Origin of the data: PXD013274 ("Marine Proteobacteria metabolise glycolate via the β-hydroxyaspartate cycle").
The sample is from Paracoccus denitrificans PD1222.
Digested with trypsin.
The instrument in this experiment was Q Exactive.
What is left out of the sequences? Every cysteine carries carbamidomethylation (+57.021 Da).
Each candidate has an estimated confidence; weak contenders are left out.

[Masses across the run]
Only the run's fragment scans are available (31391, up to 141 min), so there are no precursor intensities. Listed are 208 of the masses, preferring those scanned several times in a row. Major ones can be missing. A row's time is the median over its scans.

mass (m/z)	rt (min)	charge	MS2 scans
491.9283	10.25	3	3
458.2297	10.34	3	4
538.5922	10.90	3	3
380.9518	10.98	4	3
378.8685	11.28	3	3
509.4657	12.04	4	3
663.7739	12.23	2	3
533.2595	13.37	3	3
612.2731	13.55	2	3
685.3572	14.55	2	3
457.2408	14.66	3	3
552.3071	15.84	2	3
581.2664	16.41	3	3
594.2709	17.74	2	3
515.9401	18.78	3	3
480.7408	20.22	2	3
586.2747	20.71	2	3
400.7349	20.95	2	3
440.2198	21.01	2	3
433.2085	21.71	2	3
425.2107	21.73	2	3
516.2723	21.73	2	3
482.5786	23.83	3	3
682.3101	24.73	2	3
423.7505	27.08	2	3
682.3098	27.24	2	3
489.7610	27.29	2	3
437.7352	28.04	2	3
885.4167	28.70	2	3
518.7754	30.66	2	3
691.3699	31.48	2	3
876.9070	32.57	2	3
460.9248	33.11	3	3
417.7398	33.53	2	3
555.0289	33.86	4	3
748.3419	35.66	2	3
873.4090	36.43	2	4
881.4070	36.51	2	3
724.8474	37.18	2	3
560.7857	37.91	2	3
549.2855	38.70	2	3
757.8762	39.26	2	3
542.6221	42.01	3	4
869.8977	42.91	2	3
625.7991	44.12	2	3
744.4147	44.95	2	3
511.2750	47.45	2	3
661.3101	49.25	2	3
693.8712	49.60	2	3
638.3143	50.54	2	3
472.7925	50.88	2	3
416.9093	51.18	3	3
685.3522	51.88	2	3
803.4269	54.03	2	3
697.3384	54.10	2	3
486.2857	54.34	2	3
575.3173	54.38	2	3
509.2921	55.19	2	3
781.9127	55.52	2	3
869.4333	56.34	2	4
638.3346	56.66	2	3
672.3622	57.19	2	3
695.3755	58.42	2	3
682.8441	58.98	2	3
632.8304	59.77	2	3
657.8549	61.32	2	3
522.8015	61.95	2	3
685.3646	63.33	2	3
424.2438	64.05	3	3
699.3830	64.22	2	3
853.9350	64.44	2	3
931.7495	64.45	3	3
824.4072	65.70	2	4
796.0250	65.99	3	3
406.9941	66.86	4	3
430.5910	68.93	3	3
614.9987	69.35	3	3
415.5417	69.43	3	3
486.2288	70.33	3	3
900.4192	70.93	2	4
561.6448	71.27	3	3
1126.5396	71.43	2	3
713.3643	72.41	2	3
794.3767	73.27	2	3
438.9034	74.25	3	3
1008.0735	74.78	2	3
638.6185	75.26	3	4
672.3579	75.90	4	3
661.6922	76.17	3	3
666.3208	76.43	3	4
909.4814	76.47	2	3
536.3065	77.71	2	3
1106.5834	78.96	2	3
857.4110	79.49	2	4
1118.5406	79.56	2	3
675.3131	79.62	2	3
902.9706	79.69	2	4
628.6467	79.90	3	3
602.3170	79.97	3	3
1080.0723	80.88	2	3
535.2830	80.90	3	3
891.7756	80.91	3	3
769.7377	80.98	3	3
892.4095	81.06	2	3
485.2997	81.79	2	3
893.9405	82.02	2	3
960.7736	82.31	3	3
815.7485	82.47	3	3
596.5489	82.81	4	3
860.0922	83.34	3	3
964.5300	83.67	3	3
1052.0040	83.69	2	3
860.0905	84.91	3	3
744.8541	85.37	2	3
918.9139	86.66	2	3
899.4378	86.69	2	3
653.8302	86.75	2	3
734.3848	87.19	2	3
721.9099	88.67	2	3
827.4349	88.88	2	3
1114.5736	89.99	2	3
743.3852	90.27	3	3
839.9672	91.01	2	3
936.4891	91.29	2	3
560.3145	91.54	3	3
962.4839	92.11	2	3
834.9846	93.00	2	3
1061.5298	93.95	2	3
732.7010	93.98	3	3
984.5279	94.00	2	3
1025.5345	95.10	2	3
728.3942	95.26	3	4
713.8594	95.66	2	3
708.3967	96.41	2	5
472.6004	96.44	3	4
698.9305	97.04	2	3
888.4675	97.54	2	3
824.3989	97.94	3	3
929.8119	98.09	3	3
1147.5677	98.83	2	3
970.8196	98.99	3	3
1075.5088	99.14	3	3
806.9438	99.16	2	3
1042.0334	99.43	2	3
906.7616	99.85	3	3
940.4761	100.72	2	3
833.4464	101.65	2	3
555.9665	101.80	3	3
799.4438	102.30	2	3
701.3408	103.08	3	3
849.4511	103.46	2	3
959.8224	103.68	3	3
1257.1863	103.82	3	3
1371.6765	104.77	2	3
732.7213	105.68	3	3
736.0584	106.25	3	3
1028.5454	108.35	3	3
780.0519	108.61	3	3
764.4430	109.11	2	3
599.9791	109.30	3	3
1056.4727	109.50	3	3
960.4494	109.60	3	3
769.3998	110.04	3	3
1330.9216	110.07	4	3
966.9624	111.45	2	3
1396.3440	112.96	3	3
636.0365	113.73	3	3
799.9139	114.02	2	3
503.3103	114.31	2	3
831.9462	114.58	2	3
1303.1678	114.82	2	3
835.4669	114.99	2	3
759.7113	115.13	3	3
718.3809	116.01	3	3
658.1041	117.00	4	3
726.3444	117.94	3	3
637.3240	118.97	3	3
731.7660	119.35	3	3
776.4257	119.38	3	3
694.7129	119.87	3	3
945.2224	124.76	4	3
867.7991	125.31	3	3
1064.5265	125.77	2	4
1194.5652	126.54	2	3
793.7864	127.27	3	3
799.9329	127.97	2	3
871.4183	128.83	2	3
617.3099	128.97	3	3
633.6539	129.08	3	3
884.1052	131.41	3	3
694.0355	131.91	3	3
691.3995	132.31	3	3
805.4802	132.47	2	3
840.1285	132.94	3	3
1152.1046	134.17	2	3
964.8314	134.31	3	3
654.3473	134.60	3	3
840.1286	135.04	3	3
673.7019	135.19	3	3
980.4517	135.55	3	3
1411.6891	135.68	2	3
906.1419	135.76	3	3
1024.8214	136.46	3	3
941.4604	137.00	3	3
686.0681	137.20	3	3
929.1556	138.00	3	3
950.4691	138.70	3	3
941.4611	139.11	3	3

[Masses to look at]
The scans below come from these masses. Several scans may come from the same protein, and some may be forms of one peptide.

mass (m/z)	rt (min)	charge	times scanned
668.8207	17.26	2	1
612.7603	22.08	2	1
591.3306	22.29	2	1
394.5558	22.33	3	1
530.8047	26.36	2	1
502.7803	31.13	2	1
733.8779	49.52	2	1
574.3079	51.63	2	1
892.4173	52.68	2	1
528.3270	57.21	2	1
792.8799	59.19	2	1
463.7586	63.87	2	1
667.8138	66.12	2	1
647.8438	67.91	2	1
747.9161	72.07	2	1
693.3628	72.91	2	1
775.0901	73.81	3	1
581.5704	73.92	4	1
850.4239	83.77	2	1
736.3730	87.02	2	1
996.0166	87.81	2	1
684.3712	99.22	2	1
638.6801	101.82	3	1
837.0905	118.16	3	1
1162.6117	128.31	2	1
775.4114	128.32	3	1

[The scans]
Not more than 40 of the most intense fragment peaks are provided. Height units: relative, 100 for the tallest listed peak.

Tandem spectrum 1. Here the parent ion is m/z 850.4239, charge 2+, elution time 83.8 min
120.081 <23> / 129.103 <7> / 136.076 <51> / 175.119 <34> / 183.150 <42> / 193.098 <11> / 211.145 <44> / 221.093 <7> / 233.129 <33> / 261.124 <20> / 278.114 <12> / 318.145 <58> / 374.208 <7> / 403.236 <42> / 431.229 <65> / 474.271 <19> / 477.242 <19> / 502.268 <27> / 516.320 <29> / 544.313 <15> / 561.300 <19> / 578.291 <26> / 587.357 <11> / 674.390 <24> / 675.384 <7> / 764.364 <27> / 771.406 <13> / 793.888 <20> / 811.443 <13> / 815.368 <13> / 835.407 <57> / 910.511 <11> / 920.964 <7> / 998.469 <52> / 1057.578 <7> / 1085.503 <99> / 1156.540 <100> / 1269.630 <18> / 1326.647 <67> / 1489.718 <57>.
ID: LPYGLASYAWTGSSAR, probability 99%
From: Succinate semialdehyde dehydrogenase (Pden_4416, A1BAD6)
Fragment matches: 136.08 (Y immonium); 175.12 (y1); 183.15 (a2); 193.10 (internal-YG-CO); 211.15 (b2); 221.09 (internal-YG); 233.13 (internal-PY-CO); 261.12 (internal-PY); 318.15 (internal-PYG); 374.21 (b3); 403.24 (a4); 431.23 (b4); 477.24 (y5); 502.27 (internal-PYGLA); 516.32 (a5); 544.31 (b5); 578.29 (y6); 764.36 (y7); 793.89 (y15^2); 835.41 (y8); 998.47 (y9); 1085.50 (y10); 1156.54 (y11); 1269.63 (y12); 1326.65 (y13); 1489.72 (y14)

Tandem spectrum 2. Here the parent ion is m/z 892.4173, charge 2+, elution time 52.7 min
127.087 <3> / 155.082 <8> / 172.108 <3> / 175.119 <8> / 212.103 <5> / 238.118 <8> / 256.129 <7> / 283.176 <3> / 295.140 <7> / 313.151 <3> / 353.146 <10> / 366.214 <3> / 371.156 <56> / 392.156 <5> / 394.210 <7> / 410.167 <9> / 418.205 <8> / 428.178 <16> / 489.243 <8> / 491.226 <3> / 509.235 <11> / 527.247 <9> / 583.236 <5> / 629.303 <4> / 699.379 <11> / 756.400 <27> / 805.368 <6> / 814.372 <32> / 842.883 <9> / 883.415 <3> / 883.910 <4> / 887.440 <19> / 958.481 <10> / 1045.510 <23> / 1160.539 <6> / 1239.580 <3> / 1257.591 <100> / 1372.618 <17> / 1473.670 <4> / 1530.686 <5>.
ID: VGPGTDPDSAMGPLANER, probability 99%
From: Succinate semialdehyde dehydrogenase (Pden_4416, A1BAD6)
Fragment matches: 127.09 (internal-GP-CO); 155.08 (internal-GP); 175.12 (y1); 212.10 (internal-GPG); 238.12 (internal-PGT-H2O); 256.13 (internal-PGT); 313.15 (internal-GPGT); 371.16 (internal-PGTD); 394.21 (b5-H2O); 418.21 (y3); 489.24 (y4); 509.24 (b6-H2O); 527.25 (b6); 583.24 (internal-PGTDPD); 629.30 (y12^2); 699.38 (y6); 756.40 (y7); 805.37 (y16-H2O^2); 814.37 (y16^2); 842.88 (y17^2); 883.42 (precursor-H2O^2); 883.91 (precursor-NH3^2); 887.44 (y8); 958.48 (y9); 1045.51 (y10); 1160.54 (y11); 1239.58 (y12-H2O); 1257.59 (y12); 1372.62 (y13); 1473.67 (y14); 1530.69 (y15)

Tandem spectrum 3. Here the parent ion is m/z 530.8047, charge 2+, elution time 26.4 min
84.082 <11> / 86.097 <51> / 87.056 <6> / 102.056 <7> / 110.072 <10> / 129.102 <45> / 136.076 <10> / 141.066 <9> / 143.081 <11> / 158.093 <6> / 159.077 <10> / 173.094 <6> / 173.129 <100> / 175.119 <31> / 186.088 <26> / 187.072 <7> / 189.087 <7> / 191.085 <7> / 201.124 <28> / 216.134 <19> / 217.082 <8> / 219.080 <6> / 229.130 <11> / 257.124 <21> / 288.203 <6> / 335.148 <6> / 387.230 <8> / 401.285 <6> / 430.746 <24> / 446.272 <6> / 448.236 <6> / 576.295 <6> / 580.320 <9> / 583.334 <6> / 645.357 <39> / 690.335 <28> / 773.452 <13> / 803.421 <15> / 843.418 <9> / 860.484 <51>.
ID: SLSKDELIR, probability 99%
From: Carrier domain-containing protein (Pden_1291, A1B1K2)
Fragment matches: 84.08 (K-NH3 immonium); 86.10 (L/I immonium); 102.06 (E immonium); 158.09 (y1-NH3); 173.13 (a2); 175.12 (y1); 201.12 (b2); 216.13 (internal-SK); 288.20 (y2); 387.23 (y6^2); 401.29 (y3); 430.75 (y7^2); 645.36 (y5); 773.45 (y6); 860.48 (y7)

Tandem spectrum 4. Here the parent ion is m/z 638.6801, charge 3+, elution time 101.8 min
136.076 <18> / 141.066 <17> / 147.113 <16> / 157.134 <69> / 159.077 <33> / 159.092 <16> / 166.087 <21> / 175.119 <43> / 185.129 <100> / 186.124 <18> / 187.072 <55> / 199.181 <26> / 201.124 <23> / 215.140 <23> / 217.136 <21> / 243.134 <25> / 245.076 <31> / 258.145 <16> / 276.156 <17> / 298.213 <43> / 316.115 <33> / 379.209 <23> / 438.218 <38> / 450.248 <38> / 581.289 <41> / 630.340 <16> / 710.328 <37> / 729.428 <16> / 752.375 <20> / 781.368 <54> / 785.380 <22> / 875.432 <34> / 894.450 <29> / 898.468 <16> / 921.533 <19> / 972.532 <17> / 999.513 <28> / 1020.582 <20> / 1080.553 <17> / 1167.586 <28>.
ID: LALIAAGHSSVLAEMAGFR, probability 99%
From: Sarcosine oxidase subunit beta (Pden_0512, A1AZD0)
Fragment matches: 157.13 (a2); 175.12 (y1); 185.13 (b2); 298.21 (b3); 379.21 (y3); 450.25 (y4); 581.29 (y5); 710.33 (y6); 752.38 (y15^2); 781.37 (y7); 894.45 (y8); 1020.58 (b11); 1080.55 (y10); 1167.59 (y11)
Looks chimeric with: ADEVLEFLTISHVADEK/3 at m/z 639.33, with 147.11 (y1); 187.07 (b2); 276.16 (y2); 316.12 (b3); 785.38 (y7); 898.47 (y8); 999.51 (y9)

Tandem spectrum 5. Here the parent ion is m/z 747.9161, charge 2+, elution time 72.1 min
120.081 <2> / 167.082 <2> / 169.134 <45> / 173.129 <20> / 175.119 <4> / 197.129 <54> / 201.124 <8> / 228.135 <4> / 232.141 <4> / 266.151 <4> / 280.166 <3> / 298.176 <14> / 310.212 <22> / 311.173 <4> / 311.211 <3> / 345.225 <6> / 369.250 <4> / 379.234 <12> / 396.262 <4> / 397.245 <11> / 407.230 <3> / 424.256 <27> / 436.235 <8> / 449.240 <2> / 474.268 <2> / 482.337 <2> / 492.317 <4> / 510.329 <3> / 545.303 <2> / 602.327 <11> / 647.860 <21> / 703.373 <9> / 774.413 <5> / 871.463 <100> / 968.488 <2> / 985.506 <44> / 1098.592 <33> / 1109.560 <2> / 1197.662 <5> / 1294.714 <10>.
ID: SLPVLNPATGAEIGR, probability 99%
From: Succinate semialdehyde dehydrogenase (Pden_4416, A1BAD6)
Fragment matches: 169.13 (internal-PV-CO); 173.13 (a2); 175.12 (y1); 197.13 (internal-PV); 201.12 (b2); 228.14 (internal-LN); 232.14 (y2); 280.17 (b3-H2O); 298.18 (b3); 310.21 (internal-LPV); 345.23 (y3); 369.25 (a4); 379.23 (b4-H2O); 397.25 (b4); 424.26 (internal-PVLN); 436.24 (y9^2); 474.27 (y4); 482.34 (a5); 492.32 (b5-H2O); 510.33 (b5); 545.30 (y5); 602.33 (y6); 647.86 (y13^2); 703.37 (y7); 774.41 (y8); 871.46 (y9); 968.49 (y10-NH3); 985.51 (y10); 1098.59 (y11); 1197.66 (y12); 1294.71 (y13)

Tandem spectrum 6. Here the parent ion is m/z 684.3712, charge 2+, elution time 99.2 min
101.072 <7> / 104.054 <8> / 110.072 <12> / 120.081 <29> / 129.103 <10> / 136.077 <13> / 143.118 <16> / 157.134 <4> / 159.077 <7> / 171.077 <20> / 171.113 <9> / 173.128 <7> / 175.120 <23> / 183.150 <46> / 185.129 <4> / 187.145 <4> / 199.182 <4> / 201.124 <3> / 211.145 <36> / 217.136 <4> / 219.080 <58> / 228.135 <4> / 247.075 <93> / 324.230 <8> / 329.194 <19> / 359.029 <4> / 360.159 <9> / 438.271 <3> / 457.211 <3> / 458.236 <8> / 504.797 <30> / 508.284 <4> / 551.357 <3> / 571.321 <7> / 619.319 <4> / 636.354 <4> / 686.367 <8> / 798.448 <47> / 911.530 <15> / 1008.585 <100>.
ID: DMLPIINIEGPR, probability 99%
From: Sarcosine oxidase subunit beta (Pden_0512, A1AZD0)
Fragment matches: 104.05 (M immonium); 175.12 (y1); 183.15 (internal-LP-CO); 211.15 (internal-LP); 219.08 (a2); 228.14 (internal-IN); 247.08 (b2); 324.23 (internal-LPI); 329.19 (y3); 360.16 (b3); 438.27 (internal-PIIN); 457.21 (b4); 458.24 (y4); 504.80 (y9^2); 551.36 (internal-PIINI); 571.32 (y5); 798.45 (y7); 911.53 (y8); 1008.59 (y9)

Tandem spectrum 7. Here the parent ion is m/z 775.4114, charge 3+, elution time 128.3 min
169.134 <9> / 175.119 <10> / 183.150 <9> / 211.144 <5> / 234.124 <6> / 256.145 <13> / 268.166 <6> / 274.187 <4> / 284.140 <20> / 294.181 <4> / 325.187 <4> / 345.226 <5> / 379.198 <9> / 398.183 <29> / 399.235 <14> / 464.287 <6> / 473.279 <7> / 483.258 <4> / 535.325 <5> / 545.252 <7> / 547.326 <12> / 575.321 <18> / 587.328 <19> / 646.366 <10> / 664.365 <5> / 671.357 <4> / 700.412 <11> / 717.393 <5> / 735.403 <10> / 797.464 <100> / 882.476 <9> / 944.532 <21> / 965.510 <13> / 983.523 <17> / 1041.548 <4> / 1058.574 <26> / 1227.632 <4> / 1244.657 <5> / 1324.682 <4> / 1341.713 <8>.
ID: EPLGPVAAFTPWNFPINQAVR, probability 99%
From: Succinate semialdehyde dehydrogenase (Pden_4416, A1BAD6)
Fragment matches: 175.12 (y1); 183.15 (internal-PL-CO); 211.14 (internal-PL); 256.15 (internal-PW-CO); 268.17 (internal-PLG); 274.19 (y2); 284.14 (internal-PW); 325.19 (internal-PIN); 345.23 (y3); 379.20 (b4-H2O); 398.18 (internal-PWN); 399.24 (y7^2); 464.29 (internal-PLGPV); 473.28 (y4); 535.33 (internal-PLGPVA); 545.25 (internal-PWNF); 575.32 (b6-H2O); 587.33 (y5); 664.37 (b7); 671.36 (y11^2); 700.41 (y6); 717.39 (b8-H2O); 735.40 (b8); 797.46 (y7); 882.48 (b9); 944.53 (y8); 965.51 (b10-H2O); 983.52 (b10); 1041.55 (y9-NH3); 1058.57 (y9); 1227.63 (y10-NH3); 1244.66 (y10); 1324.68 (y11-NH3); 1341.71 (y11)

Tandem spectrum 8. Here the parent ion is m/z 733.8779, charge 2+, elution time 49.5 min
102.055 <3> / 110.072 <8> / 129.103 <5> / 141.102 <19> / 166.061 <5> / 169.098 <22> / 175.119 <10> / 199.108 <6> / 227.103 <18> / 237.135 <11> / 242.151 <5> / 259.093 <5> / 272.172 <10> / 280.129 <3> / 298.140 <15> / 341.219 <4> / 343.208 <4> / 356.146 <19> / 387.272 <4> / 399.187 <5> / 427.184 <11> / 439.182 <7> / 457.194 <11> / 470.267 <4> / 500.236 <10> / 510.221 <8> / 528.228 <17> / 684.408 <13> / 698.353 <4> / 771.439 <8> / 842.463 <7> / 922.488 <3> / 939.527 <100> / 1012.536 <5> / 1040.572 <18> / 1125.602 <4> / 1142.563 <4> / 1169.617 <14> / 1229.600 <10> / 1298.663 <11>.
ID: APEETPASPAELVR, probability 99%
From: Succinate semialdehyde dehydrogenase (Pden_4416, A1BAD6)
Fragment matches: 102.06 (E immonium); 141.10 (a2); 169.10 (b2); 175.12 (y1); 199.11 (internal-TP); 227.10 (internal-PE); 259.09 (internal-EE); 280.13 (b3-H2O); 298.14 (b3); 356.15 (internal-PEE); 387.27 (y3); 399.19 (a4); 427.18 (b4); 457.19 (internal-PEET); 470.27 (y9^2); 500.24 (a5); 510.22 (b5-H2O); 528.23 (b5); 684.41 (y6); 698.35 (y13^2); 771.44 (y7); 842.46 (y8); 922.49 (y9-NH3); 939.53 (y9); 1040.57 (y10); 1169.62 (y11); 1298.66 (y12)

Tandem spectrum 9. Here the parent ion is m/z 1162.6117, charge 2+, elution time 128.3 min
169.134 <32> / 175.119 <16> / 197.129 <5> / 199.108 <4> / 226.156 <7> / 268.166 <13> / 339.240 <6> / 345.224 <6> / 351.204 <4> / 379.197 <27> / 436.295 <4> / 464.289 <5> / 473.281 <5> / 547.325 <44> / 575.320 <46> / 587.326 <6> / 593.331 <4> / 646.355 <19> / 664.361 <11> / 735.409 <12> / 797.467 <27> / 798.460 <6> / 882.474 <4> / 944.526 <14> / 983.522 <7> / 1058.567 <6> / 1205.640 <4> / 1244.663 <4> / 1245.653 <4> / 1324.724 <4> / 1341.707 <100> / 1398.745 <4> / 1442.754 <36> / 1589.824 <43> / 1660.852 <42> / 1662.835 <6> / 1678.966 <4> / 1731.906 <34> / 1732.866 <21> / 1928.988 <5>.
The same neutral mass as scan 7, at another charge and at about the same time. Recurring here: that scan's y3, y4, y5, y7, y8, y9, y10 and y11.
ID: EPLGPVAAFTPWNFPINQAVR, probability 99%
From: Succinate semialdehyde dehydrogenase (Pden_4416, A1BAD6)
Fragment matches: 169.13 (internal-PV-CO); 175.12 (y1); 197.13 (internal-PV); 199.11 (a2); 268.17 (internal-PLG); 345.22 (y3); 379.20 (b4-H2O); 464.29 (internal-PLGPV); 473.28 (y4); 575.32 (b6-H2O); 587.33 (y5); 593.33 (b6); 646.36 (b7-H2O); 664.36 (b7); 735.41 (b8); 797.47 (y7); 882.47 (b9); 944.53 (y8); 983.52 (b10); 1058.57 (y9); 1244.66 (y10); 1341.71 (y11); 1442.75 (y12); 1589.82 (y13); 1660.85 (y14); 1731.91 (y15)

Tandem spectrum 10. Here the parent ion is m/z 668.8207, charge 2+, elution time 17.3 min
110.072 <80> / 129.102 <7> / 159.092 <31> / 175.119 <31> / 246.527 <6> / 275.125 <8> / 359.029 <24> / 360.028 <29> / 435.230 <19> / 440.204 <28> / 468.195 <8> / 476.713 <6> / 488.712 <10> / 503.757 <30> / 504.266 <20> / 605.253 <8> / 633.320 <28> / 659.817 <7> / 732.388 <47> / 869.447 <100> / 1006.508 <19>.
ID: GSWHHVEETVR, probability 99%
From: Sarcosine oxidase subunit beta (Pden_0512, A1AZD0)
Fragment matches: 110.07 (H immonium); 159.09 (W immonium); 175.12 (y1); 275.13 (internal-HH); 435.23 (y7^2); 440.20 (a4); 468.20 (b4); 503.76 (y8^2); 605.25 (b5); 633.32 (y5); 659.82 (precursor-H2O^2); 732.39 (y6); 869.45 (y7); 1006.51 (y8)

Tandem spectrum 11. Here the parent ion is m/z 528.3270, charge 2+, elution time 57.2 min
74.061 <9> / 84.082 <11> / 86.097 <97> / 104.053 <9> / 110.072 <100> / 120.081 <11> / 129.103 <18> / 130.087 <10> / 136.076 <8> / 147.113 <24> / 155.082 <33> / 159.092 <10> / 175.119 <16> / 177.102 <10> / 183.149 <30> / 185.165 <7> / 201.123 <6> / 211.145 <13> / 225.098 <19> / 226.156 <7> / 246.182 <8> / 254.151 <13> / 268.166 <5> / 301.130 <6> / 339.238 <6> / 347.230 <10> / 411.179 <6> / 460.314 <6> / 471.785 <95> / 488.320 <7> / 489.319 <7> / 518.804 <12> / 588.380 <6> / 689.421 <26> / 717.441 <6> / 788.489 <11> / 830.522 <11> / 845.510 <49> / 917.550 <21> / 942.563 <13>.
ID: LPGVTQLTVK, probability 99%
From: Succinate semialdehyde dehydrogenase (Pden_4416, A1BAD6)
Fragment matches: 74.06 (T immonium); 84.08 (K-NH3 immonium); 86.10 (L/I immonium); 129.10 (y1-H2O); 130.09 (y1-NH3); 147.11 (y1); 155.08 (internal-PG); 183.15 (a2); 201.12 (internal-VT); 211.15 (b2); 246.18 (y2); 254.15 (internal-PGV); 268.17 (b3); 347.23 (y3); 460.31 (y4); 471.79 (y9^2); 689.42 (y6); 788.49 (y7); 845.51 (y8); 942.56 (y9)

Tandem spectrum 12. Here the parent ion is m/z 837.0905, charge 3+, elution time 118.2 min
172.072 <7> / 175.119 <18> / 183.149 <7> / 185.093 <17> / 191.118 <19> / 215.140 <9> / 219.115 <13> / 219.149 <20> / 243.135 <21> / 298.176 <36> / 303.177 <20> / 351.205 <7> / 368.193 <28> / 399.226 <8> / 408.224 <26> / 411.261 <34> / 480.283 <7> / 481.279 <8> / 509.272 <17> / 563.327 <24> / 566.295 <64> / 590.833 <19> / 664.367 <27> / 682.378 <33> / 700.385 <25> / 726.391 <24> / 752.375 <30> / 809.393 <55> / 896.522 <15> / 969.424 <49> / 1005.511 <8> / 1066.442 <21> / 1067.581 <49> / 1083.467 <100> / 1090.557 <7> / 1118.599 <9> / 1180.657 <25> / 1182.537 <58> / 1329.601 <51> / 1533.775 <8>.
ID: SPILSTTPVGNIFVNCGWGTGGFK, probability 99%
From: Sarcosine oxidase subunit beta (Pden_0512, A1AZD0)
Fragment matches: 172.07 (internal-GN); 185.09 (b2); 298.18 (b3); 351.21 (y3); 368.19 (internal-PVGN); 399.23 (internal-TTPV); 408.22 (y4); 411.26 (b4); 480.28 (b5-H2O); 481.28 (internal-PVGNI); 509.27 (y5); 566.30 (y6); 682.38 (b7-H2O); 700.39 (b7); 752.38 (y7); 809.39 (y8); 969.42 (y9); 1066.44 (y10-NH3); 1067.58 (b11); 1083.47 (y10); 1180.66 (b12); 1182.54 (y11); 1329.60 (y12)

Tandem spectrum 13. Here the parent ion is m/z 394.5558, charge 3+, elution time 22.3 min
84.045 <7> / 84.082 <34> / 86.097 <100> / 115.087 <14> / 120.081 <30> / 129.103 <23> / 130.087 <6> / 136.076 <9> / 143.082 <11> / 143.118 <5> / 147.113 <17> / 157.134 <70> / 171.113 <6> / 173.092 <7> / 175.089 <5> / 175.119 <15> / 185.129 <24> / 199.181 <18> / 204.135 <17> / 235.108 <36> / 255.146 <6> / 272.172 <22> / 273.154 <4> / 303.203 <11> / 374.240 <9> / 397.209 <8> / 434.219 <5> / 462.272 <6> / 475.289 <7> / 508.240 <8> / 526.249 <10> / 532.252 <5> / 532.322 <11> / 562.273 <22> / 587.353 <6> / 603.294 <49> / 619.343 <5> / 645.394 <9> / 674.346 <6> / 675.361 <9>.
ID: KVSFTGSTAVGK, probability 99%
From: Succinate semialdehyde dehydrogenase (Pden_4416, A1BAD6)
Fragment matches: 84.08 (K-NH3 immonium); 120.08 (F immonium); 129.10 (y1-H2O); 130.09 (y1-NH3); 147.11 (y1); 204.14 (y2); 303.20 (y3); 374.24 (y4); 462.27 (b4); 475.29 (y5); 619.34 (y7)

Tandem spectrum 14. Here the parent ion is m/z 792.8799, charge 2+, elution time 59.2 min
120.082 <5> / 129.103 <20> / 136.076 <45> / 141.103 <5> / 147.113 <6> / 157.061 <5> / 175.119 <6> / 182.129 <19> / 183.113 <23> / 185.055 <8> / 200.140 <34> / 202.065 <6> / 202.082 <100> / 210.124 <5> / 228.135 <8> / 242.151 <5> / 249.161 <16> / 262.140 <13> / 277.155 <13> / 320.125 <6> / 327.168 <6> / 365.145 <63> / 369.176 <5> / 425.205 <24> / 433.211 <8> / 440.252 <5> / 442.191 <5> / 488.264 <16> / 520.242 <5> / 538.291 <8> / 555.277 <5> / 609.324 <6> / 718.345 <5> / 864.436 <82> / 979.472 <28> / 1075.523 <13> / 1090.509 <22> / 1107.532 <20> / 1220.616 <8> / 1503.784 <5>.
ID: SNYLQDPSAAIYDK, probability 99%
From: Sarcosine oxidase subunit beta (Pden_0512, A1AZD0)
Fragment matches: 129.10 (y1-H2O); 136.08 (Y immonium); 147.11 (y1); 185.06 (b2-NH3); 202.08 (b2); 242.15 (internal-LQ); 249.16 (internal-YL-CO); 262.14 (y2); 277.16 (internal-YL); 327.17 (internal-PSAA); 365.15 (b3); 425.21 (y3); 440.25 (internal-PSAAI); 520.24 (internal-YLQD); 538.29 (y4); 609.32 (y5); 979.47 (y9); 1090.51 (y10-NH3); 1107.53 (y10); 1220.62 (y11)

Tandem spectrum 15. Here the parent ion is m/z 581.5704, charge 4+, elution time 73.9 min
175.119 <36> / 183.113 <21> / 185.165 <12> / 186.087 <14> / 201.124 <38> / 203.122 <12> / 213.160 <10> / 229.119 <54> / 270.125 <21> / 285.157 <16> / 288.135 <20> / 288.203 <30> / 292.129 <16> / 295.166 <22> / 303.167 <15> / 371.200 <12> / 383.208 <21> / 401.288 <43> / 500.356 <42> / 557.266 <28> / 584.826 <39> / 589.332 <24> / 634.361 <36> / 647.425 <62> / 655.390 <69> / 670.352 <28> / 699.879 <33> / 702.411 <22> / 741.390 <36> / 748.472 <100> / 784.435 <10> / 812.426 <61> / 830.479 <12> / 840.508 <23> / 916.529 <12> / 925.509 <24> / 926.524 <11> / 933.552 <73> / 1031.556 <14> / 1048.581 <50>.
ID: ERAEAIAALMVAEQGKPLAQAR, probability 90%
From: Succinate semialdehyde dehydrogenase (Pden_4416, A1BAD6)
Fragment matches: 175.12 (y1); 371.20 (b7^2); 557.27 (b5); 584.83 (y11^2); 634.36 (y12^2); 655.39 (y6); 670.35 (b6); 699.88 (y13^2); 741.39 (b7); 784.44 (a8); 812.43 (b8); 840.51 (y8); 925.51 (b9)
Looks chimeric with: LDGQTFVIIR/2 at m/z 581.33, with 229.12 (b2); 288.20 (y2); 401.29 (y3); 500.36 (y4); 647.43 (y5); 748.47 (y6); 933.55 (y8); 1048.58 (y9)

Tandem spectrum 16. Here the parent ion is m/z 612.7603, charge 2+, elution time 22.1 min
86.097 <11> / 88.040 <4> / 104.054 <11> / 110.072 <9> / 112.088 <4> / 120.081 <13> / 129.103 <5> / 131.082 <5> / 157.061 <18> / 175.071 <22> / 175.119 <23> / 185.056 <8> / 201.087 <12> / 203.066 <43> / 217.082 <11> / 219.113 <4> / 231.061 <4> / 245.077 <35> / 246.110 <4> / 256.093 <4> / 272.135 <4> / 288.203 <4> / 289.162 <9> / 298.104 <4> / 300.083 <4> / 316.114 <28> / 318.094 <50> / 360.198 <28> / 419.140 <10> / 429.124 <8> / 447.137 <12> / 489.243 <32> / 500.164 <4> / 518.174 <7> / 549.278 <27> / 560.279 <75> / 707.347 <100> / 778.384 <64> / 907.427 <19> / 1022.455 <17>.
ID: SDDEAFAEANR, probability 99%
From: Succinate semialdehyde dehydrogenase (Pden_4416, A1BAD6)
Fragment matches: 88.04 (D immonium); 112.09 (R-NH3 immonium); 120.08 (F immonium); 175.07 (a2); 175.12 (y1); 185.06 (b2-H2O); 201.09 (internal-EA); 203.07 (b2); 217.08 (internal-DE-CO); 219.11 (internal-AF); 231.06 (internal-DD); 245.08 (internal-DE); 272.14 (y2-NH3); 289.16 (y2); 298.10 (internal-DEA-H2O); 300.08 (b3-H2O); 316.11 (internal-DEA); 318.09 (b3); 360.20 (y3); 419.14 (a4); 429.12 (b4-H2O); 447.14 (b4); 489.24 (y4); 500.16 (b5-H2O); 518.17 (b5); 560.28 (y5); 707.35 (y6); 778.38 (y7); 907.43 (y8); 1022.46 (y9)

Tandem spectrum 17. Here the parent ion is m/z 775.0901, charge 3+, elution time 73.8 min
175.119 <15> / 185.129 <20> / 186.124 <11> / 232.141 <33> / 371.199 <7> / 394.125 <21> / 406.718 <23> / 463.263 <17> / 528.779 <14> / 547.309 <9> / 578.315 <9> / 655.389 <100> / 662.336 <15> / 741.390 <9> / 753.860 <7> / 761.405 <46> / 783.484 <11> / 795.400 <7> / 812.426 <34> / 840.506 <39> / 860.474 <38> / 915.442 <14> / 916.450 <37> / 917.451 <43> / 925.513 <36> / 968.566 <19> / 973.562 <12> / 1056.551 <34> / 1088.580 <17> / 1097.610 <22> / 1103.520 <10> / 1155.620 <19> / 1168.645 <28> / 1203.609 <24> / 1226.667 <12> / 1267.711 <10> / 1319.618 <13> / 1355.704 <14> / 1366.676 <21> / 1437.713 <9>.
The same neutral mass as scan 15, at another charge and at about the same time. The peaks in common include that scan's b7, b7^2, b8, b9, y1, y6 and y8.
ID: ERAEAIAALMVAEQGKPLAQAR, probability 98%
From: Succinate semialdehyde dehydrogenase (Pden_4416, A1BAD6)
Fragment matches: 175.12 (y1); 185.13 (internal-AI); 186.12 (internal-GK); 371.20 (b7^2); 406.72 (b8^2); 463.26 (b9^2); 528.78 (b10^2); 578.32 (b11^2); 655.39 (y6); 741.39 (b7); 783.48 (y7); 795.40 (b8-NH3); 812.43 (b8); 840.51 (y8); 925.51 (b9); 968.57 (y9); 1056.55 (b10); 1097.61 (y10); 1155.62 (b11); 1168.65 (y11); 1226.67 (b12); 1267.71 (y12); 1355.70 (b13)

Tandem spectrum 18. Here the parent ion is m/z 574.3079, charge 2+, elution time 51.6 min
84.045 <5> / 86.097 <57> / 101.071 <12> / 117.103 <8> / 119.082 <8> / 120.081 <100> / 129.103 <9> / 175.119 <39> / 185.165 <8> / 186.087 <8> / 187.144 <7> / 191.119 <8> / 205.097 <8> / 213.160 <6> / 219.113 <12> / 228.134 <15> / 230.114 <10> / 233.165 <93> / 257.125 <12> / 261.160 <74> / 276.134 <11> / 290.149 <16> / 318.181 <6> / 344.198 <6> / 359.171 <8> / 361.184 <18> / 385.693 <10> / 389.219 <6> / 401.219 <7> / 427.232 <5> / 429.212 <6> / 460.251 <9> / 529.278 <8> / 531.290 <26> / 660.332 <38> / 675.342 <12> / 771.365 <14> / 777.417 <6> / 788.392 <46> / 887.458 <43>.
ID: FLVQEAVADR, probability 99%
From: Succinate semialdehyde dehydrogenase (Pden_4416, A1BAD6)
Fragment matches: 84.05 (E-H2O immonium); 86.10 (L/I immonium); 101.07 (Q immonium); 120.08 (F immonium); 175.12 (y1); 185.17 (internal-LV-CO); 213.16 (internal-LV); 228.13 (internal-VQ); 233.17 (a2); 261.16 (b2); 290.15 (y2); 361.18 (y3); 385.69 (y7-H2O^2); 460.25 (y4); 531.29 (y5); 660.33 (y6); 771.37 (y7-NH3); 788.39 (y7); 887.46 (y8)

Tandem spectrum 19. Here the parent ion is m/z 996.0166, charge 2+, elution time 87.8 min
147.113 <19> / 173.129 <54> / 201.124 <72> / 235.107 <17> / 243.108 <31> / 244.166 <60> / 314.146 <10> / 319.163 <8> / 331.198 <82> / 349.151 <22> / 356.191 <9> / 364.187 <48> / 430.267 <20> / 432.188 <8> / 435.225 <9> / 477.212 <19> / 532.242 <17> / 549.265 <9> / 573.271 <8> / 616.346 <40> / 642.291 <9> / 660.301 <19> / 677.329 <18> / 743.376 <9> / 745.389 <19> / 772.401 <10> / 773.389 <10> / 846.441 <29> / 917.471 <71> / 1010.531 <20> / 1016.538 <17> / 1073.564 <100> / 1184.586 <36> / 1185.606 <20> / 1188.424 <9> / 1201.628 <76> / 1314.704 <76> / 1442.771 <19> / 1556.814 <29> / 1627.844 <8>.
ID: TVYANQLQGVATEWVSPK, probability 99%
From: Sarcosine oxidase subunit beta (Pden_0512, A1AZD0)
Fragment matches: 147.11 (y1); 173.13 (a2); 201.12 (b2); 235.11 (internal-YA); 243.11 (internal-NQ); 244.17 (y2); 314.15 (internal-ANQ); 331.20 (y3); 349.15 (internal-YAN); 356.19 (internal-NQL); 364.19 (b3); 430.27 (y4); 435.23 (b4); 477.21 (internal-YANQ); 532.24 (b5-NH3); 549.27 (b5); 616.35 (y5); 660.30 (b6-NH3); 677.33 (b6); 745.39 (y6); 772.40 (b7-H2O); 773.39 (b7-NH3); 846.44 (y7); 917.47 (y8); 1016.54 (y9); 1073.56 (y10); 1184.59 (y11-NH3); 1201.63 (y11); 1314.70 (y12); 1442.77 (y13); 1556.81 (y14); 1627.84 (y15)

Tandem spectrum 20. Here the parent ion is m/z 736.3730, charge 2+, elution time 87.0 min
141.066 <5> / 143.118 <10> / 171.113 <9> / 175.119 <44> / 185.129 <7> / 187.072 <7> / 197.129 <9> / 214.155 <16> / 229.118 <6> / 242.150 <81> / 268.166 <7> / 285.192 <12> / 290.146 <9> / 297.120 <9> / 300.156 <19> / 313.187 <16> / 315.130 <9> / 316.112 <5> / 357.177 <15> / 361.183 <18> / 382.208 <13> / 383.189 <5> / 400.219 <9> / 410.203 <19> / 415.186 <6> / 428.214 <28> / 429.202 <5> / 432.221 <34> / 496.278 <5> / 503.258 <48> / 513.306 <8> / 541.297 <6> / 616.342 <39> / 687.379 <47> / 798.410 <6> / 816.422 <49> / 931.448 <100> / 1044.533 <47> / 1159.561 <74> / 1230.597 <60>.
ID: AGIADLDEALAAADR, probability 99%
From: Succinate semialdehyde dehydrogenase (Pden_4416, A1BAD6)
Fragment matches: 143.12 (internal-GI-CO); 171.11 (internal-GI); 175.12 (y1); 185.13 (internal-IA); 187.07 (internal-AD); 214.16 (a3); 229.12 (internal-DL); 242.15 (b3); 285.19 (a4); 290.15 (y2); 300.16 (internal-IAD); 313.19 (b4); 316.11 (internal-DEA); 357.18 (internal-GIAD); 361.18 (y3); 400.22 (a5); 410.20 (b5-H2O); 415.19 (internal-ADLD); 428.21 (b5); 429.20 (internal-LDEA); 432.22 (y4); 503.26 (y5); 513.31 (a6); 541.30 (b6); 616.34 (y6); 687.38 (y7); 798.41 (y8-H2O); 816.42 (y8); 931.45 (y9); 1044.53 (y10); 1159.56 (y11); 1230.60 (y12)

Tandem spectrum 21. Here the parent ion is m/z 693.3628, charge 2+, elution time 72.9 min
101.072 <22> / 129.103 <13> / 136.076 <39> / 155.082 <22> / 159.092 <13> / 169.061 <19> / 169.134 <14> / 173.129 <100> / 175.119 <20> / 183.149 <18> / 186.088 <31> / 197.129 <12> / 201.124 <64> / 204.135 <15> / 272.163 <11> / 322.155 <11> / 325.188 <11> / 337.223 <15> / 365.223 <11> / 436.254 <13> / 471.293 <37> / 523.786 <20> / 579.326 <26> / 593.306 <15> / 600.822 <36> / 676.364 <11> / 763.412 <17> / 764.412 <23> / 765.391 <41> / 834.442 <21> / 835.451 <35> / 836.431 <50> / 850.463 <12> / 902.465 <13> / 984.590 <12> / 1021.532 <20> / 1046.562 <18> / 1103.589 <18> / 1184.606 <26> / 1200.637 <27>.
ID: GQPGPLAADFGLSR, probability 99%
From: Sarcosine oxidase subunit beta (Pden_0512, A1AZD0)
Fragment matches: 101.07 (Q immonium); 169.06 (b2-NH3); 175.12 (y1); 186.09 (b2); 322.16 (b4-H2O); 436.25 (internal-PGPLA); 523.79 (y10^2); 579.33 (y5); 600.82 (y12^2); 765.39 (y7); 836.43 (y8); 1046.56 (y10); 1103.59 (y11); 1200.64 (y12)

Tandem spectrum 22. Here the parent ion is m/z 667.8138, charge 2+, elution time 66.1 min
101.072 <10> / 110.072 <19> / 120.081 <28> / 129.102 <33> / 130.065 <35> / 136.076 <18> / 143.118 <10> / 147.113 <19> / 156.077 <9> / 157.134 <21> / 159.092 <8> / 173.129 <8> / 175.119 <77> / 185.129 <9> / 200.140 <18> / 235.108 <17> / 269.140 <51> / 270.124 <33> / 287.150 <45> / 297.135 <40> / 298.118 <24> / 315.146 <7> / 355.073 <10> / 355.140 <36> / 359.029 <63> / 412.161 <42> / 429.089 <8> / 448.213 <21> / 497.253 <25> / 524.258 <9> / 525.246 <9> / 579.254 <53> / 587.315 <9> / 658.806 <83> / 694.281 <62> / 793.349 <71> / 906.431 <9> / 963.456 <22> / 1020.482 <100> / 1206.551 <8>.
ID: QWGGIVDMTGDR, probability 99%
From: Sarcosine oxidase subunit beta (Pden_0512, A1AZD0)
Fragment matches: 101.07 (a1); 159.09 (W immonium); 175.12 (y1); 287.15 (a2); 297.14 (b2-H2O); 298.12 (b2-NH3); 315.15 (b2); 355.14 (b3-NH3); 412.16 (b4-NH3); 448.21 (y4); 524.26 (b5-H2O); 525.25 (b5-NH3); 579.25 (y5); 658.81 (precursor-H2O^2); 694.28 (y6); 793.35 (y7); 906.43 (y8); 963.46 (y9); 1020.48 (y10); 1206.55 (y11)

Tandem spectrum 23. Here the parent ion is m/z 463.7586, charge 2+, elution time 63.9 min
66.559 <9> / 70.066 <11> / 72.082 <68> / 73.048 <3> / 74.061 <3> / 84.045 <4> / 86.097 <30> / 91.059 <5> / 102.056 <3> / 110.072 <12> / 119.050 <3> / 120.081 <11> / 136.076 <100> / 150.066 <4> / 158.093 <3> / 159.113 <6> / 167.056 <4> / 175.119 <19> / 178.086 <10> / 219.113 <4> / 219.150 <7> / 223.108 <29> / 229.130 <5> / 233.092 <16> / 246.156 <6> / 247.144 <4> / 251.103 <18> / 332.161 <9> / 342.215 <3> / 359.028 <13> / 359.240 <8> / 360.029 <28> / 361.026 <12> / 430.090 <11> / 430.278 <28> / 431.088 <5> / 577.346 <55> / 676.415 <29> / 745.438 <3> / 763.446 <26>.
ID: YSVFAIAR, probability 99%
From: Sarcosine oxidase subunit beta (Pden_0512, A1AZD0)
Fragment matches: 72.08 (V immonium); 86.10 (L/I immonium); 120.08 (F immonium); 136.08 (Y immonium); 158.09 (y1-NH3); 175.12 (y1); 219.11 (internal-FA); 219.15 (internal-VF-CO); 223.11 (a2); 229.13 (y2-NH3); 233.09 (b2-H2O); 246.16 (y2); 247.14 (internal-VF); 251.10 (b2); 332.16 (b3-H2O); 342.22 (y3-NH3); 359.24 (y3); 430.28 (y4); 577.35 (y5); 676.42 (y6); 745.44 (y7-H2O); 763.45 (y7)

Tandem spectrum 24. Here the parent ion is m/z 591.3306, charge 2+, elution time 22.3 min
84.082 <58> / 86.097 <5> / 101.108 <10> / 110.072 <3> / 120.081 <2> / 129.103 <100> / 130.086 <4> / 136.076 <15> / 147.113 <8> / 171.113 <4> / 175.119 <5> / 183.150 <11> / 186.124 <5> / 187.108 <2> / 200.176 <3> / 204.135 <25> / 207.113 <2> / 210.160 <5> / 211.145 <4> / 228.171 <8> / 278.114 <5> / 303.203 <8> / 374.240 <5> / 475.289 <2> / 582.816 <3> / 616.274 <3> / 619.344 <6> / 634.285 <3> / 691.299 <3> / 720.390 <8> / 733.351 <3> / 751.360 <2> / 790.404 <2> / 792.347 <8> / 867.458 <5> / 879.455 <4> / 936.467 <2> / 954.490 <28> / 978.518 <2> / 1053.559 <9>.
The same neutral mass as scan 13, at another charge and at about the same time. Recurring here: that scan's y1, y2, y3, y4, y5 and y7.
ID: KVSFTGSTAVGK, probability 99%
From: Succinate semialdehyde dehydrogenase (Pden_4416, A1BAD6)
Fragment matches: 84.08 (K-NH3 immonium); 101.11 (a1); 120.08 (F immonium); 129.10 (y1-H2O); 130.09 (y1-NH3); 147.11 (y1); 186.12 (y2-H2O); 187.11 (y2-NH3); 200.18 (a2); 204.14 (y2); 210.16 (b2-H2O); 211.15 (b2-NH3); 228.17 (b2); 303.20 (y3); 374.24 (y4); 475.29 (y5); 582.82 (precursor-NH3^2); 619.34 (y7); 720.39 (y8); 790.40 (b8-H2O); 867.46 (y9); 879.46 (b9); 954.49 (y10); 978.52 (b10); 1053.56 (y11)

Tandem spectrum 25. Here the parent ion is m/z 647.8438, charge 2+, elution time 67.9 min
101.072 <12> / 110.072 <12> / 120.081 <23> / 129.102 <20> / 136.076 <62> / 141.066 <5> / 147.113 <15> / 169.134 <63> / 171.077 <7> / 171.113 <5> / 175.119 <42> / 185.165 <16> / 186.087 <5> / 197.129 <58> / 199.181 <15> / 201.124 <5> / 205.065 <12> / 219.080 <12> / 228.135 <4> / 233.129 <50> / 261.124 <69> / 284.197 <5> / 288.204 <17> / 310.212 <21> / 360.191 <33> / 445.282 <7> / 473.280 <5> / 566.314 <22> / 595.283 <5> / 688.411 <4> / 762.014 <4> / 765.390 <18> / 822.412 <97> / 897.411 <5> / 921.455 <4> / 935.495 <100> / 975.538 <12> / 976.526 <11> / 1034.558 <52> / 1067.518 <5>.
ID: YPVLGGLYQER, probability 99%
From: Sarcosine oxidase subunit beta (Pden_0512, A1AZD0)
Fragment matches: 101.07 (Q immonium); 136.08 (Y immonium); 169.13 (internal-PV-CO); 171.11 (internal-LG); 175.12 (y1); 197.13 (internal-PV); 228.14 (internal-LGG); 233.13 (a2); 261.12 (b2); 310.21 (internal-PVL); 360.19 (b3); 445.28 (a4); 473.28 (b4); 566.31 (y10^2); 595.28 (y4); 765.39 (y6); 822.41 (y7); 935.50 (y8); 1034.56 (y9)

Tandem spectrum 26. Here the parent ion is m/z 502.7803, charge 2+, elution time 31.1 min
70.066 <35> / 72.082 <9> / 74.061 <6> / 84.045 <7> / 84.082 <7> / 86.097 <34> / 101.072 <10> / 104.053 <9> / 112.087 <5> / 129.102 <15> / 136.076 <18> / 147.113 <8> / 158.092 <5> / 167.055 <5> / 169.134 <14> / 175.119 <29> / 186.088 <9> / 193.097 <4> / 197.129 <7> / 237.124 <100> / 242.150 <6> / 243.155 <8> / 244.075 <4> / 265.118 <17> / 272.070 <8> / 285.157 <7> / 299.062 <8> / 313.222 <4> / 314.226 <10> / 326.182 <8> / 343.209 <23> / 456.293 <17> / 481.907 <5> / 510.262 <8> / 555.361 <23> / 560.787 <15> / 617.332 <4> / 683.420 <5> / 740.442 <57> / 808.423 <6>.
ID: TYGQVIPAR, probability 99%
From: Succinate semialdehyde dehydrogenase (Pden_4416, A1BAD6)
Fragment matches: 70.07 (P immonium); 72.08 (V immonium); 74.06 (a1); 84.05 (Q-NH3 immonium); 86.10 (L/I immonium); 101.07 (Q immonium); 112.09 (R-NH3 immonium); 136.08 (Y immonium); 158.09 (y1-NH3); 175.12 (y1); 186.09 (internal-GQ); 237.12 (a2); 265.12 (b2); 285.16 (internal-GQV); 326.18 (y3-NH3); 343.21 (y3); 456.29 (y4); 555.36 (y5); 683.42 (y6); 740.44 (y7)

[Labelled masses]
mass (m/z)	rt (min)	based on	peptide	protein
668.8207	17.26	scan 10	GSWHHVEETVR	Sarcosine oxidase subunit beta (A1AZD0)
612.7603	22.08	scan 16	SDDEAFAEANR	Succinate semialdehyde dehydrogenase (A1BAD6)
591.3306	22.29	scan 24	KVSFTGSTAVGK	Succinate semialdehyde dehydrogenase (A1BAD6)
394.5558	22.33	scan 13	KVSFTGSTAVGK	Succinate semialdehyde dehydrogenase (A1BAD6)
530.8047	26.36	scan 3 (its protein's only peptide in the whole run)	SLSKDELIR	Carrier domain-containing protein (A1B1K2) (rests on one peptide)
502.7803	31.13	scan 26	TYGQVIPAR	Succinate semialdehyde dehydrogenase (A1BAD6)
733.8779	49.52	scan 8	APEETPASPAELVR	Succinate semialdehyde dehydrogenase (A1BAD6)
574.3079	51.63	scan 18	FLVQEAVADR	Succinate semialdehyde dehydrogenase (A1BAD6)
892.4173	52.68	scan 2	VGPGTDPDSAMGPLANER	Succinate semialdehyde dehydrogenase (A1BAD6)
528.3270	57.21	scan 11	LPGVTQLTVK	Succinate semialdehyde dehydrogenase (A1BAD6)
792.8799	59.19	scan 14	SNYLQDPSAAIYDK	Sarcosine oxidase subunit beta (A1AZD0)
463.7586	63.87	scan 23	YSVFAIAR	Sarcosine oxidase subunit beta (A1AZD0)
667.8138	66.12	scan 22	QWGGIVDMTGDR	Sarcosine oxidase subunit beta (A1AZD0)
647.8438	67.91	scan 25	YPVLGGLYQER	Sarcosine oxidase subunit beta (A1AZD0)
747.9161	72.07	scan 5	SLPVLNPATGAEIGR	Succinate semialdehyde dehydrogenase (A1BAD6)
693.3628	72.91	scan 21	GQPGPLAADFGLSR	Sarcosine oxidase subunit beta (A1AZD0)
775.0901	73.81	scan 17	ERAEAIAALMVAEQGKPLAQAR	Succinate semialdehyde dehydrogenase (A1BAD6)
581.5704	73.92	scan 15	ERAEAIAALMVAEQGKPLAQAR	Succinate semialdehyde dehydrogenase (A1BAD6)
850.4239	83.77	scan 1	LPYGLASYAWTGSSAR	Succinate semialdehyde dehydrogenase (A1BAD6)
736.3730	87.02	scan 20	AGIADLDEALAAADR	Succinate semialdehyde dehydrogenase (A1BAD6)
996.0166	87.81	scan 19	TVYANQLQGVATEWVSPK	Sarcosine oxidase subunit beta (A1AZD0)
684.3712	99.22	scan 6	DMLPIINIEGPR	Sarcosine oxidase subunit beta (A1AZD0)
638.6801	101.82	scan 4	LALIAAGHSSVLAEMAGFR	Sarcosine oxidase subunit beta (A1AZD0)
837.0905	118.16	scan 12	SPILSTTPVGNIFVNCGWGTGGFK	Sarcosine oxidase subunit beta (A1AZD0)
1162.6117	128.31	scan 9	EPLGPVAAFTPWNFPINQAVR	Succinate semialdehyde dehydrogenase (A1BAD6)
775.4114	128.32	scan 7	EPLGPVAAFTPWNFPINQAVR	Succinate semialdehyde dehydrogenase (A1BAD6)

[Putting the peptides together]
- Scans 1, 2, 5, 7, 8, 9, 11, 13, 15, 16, 17, 18, 20, 24 and 26: 12 peptides of Succinate semialdehyde dehydrogenase (Pden_4416, A1BAD6). These scans cover residues 22-36, 40-54, 80-101, 121-160, 176-189, 223-234, 290-299, 313-330 and 394-420 of its 477 residues.
- Scans 4, 6, 10, 12, 14, 19, 21, 22, 23 and 25: 10 peptides of Sarcosine oxidase subunit beta (Pden_0512, A1AZD0). These scans cover residues 12-19, 90-103, 142-159, 163-185, 240-258, 315-325, 342-377 and 393-406 of its 423 residues.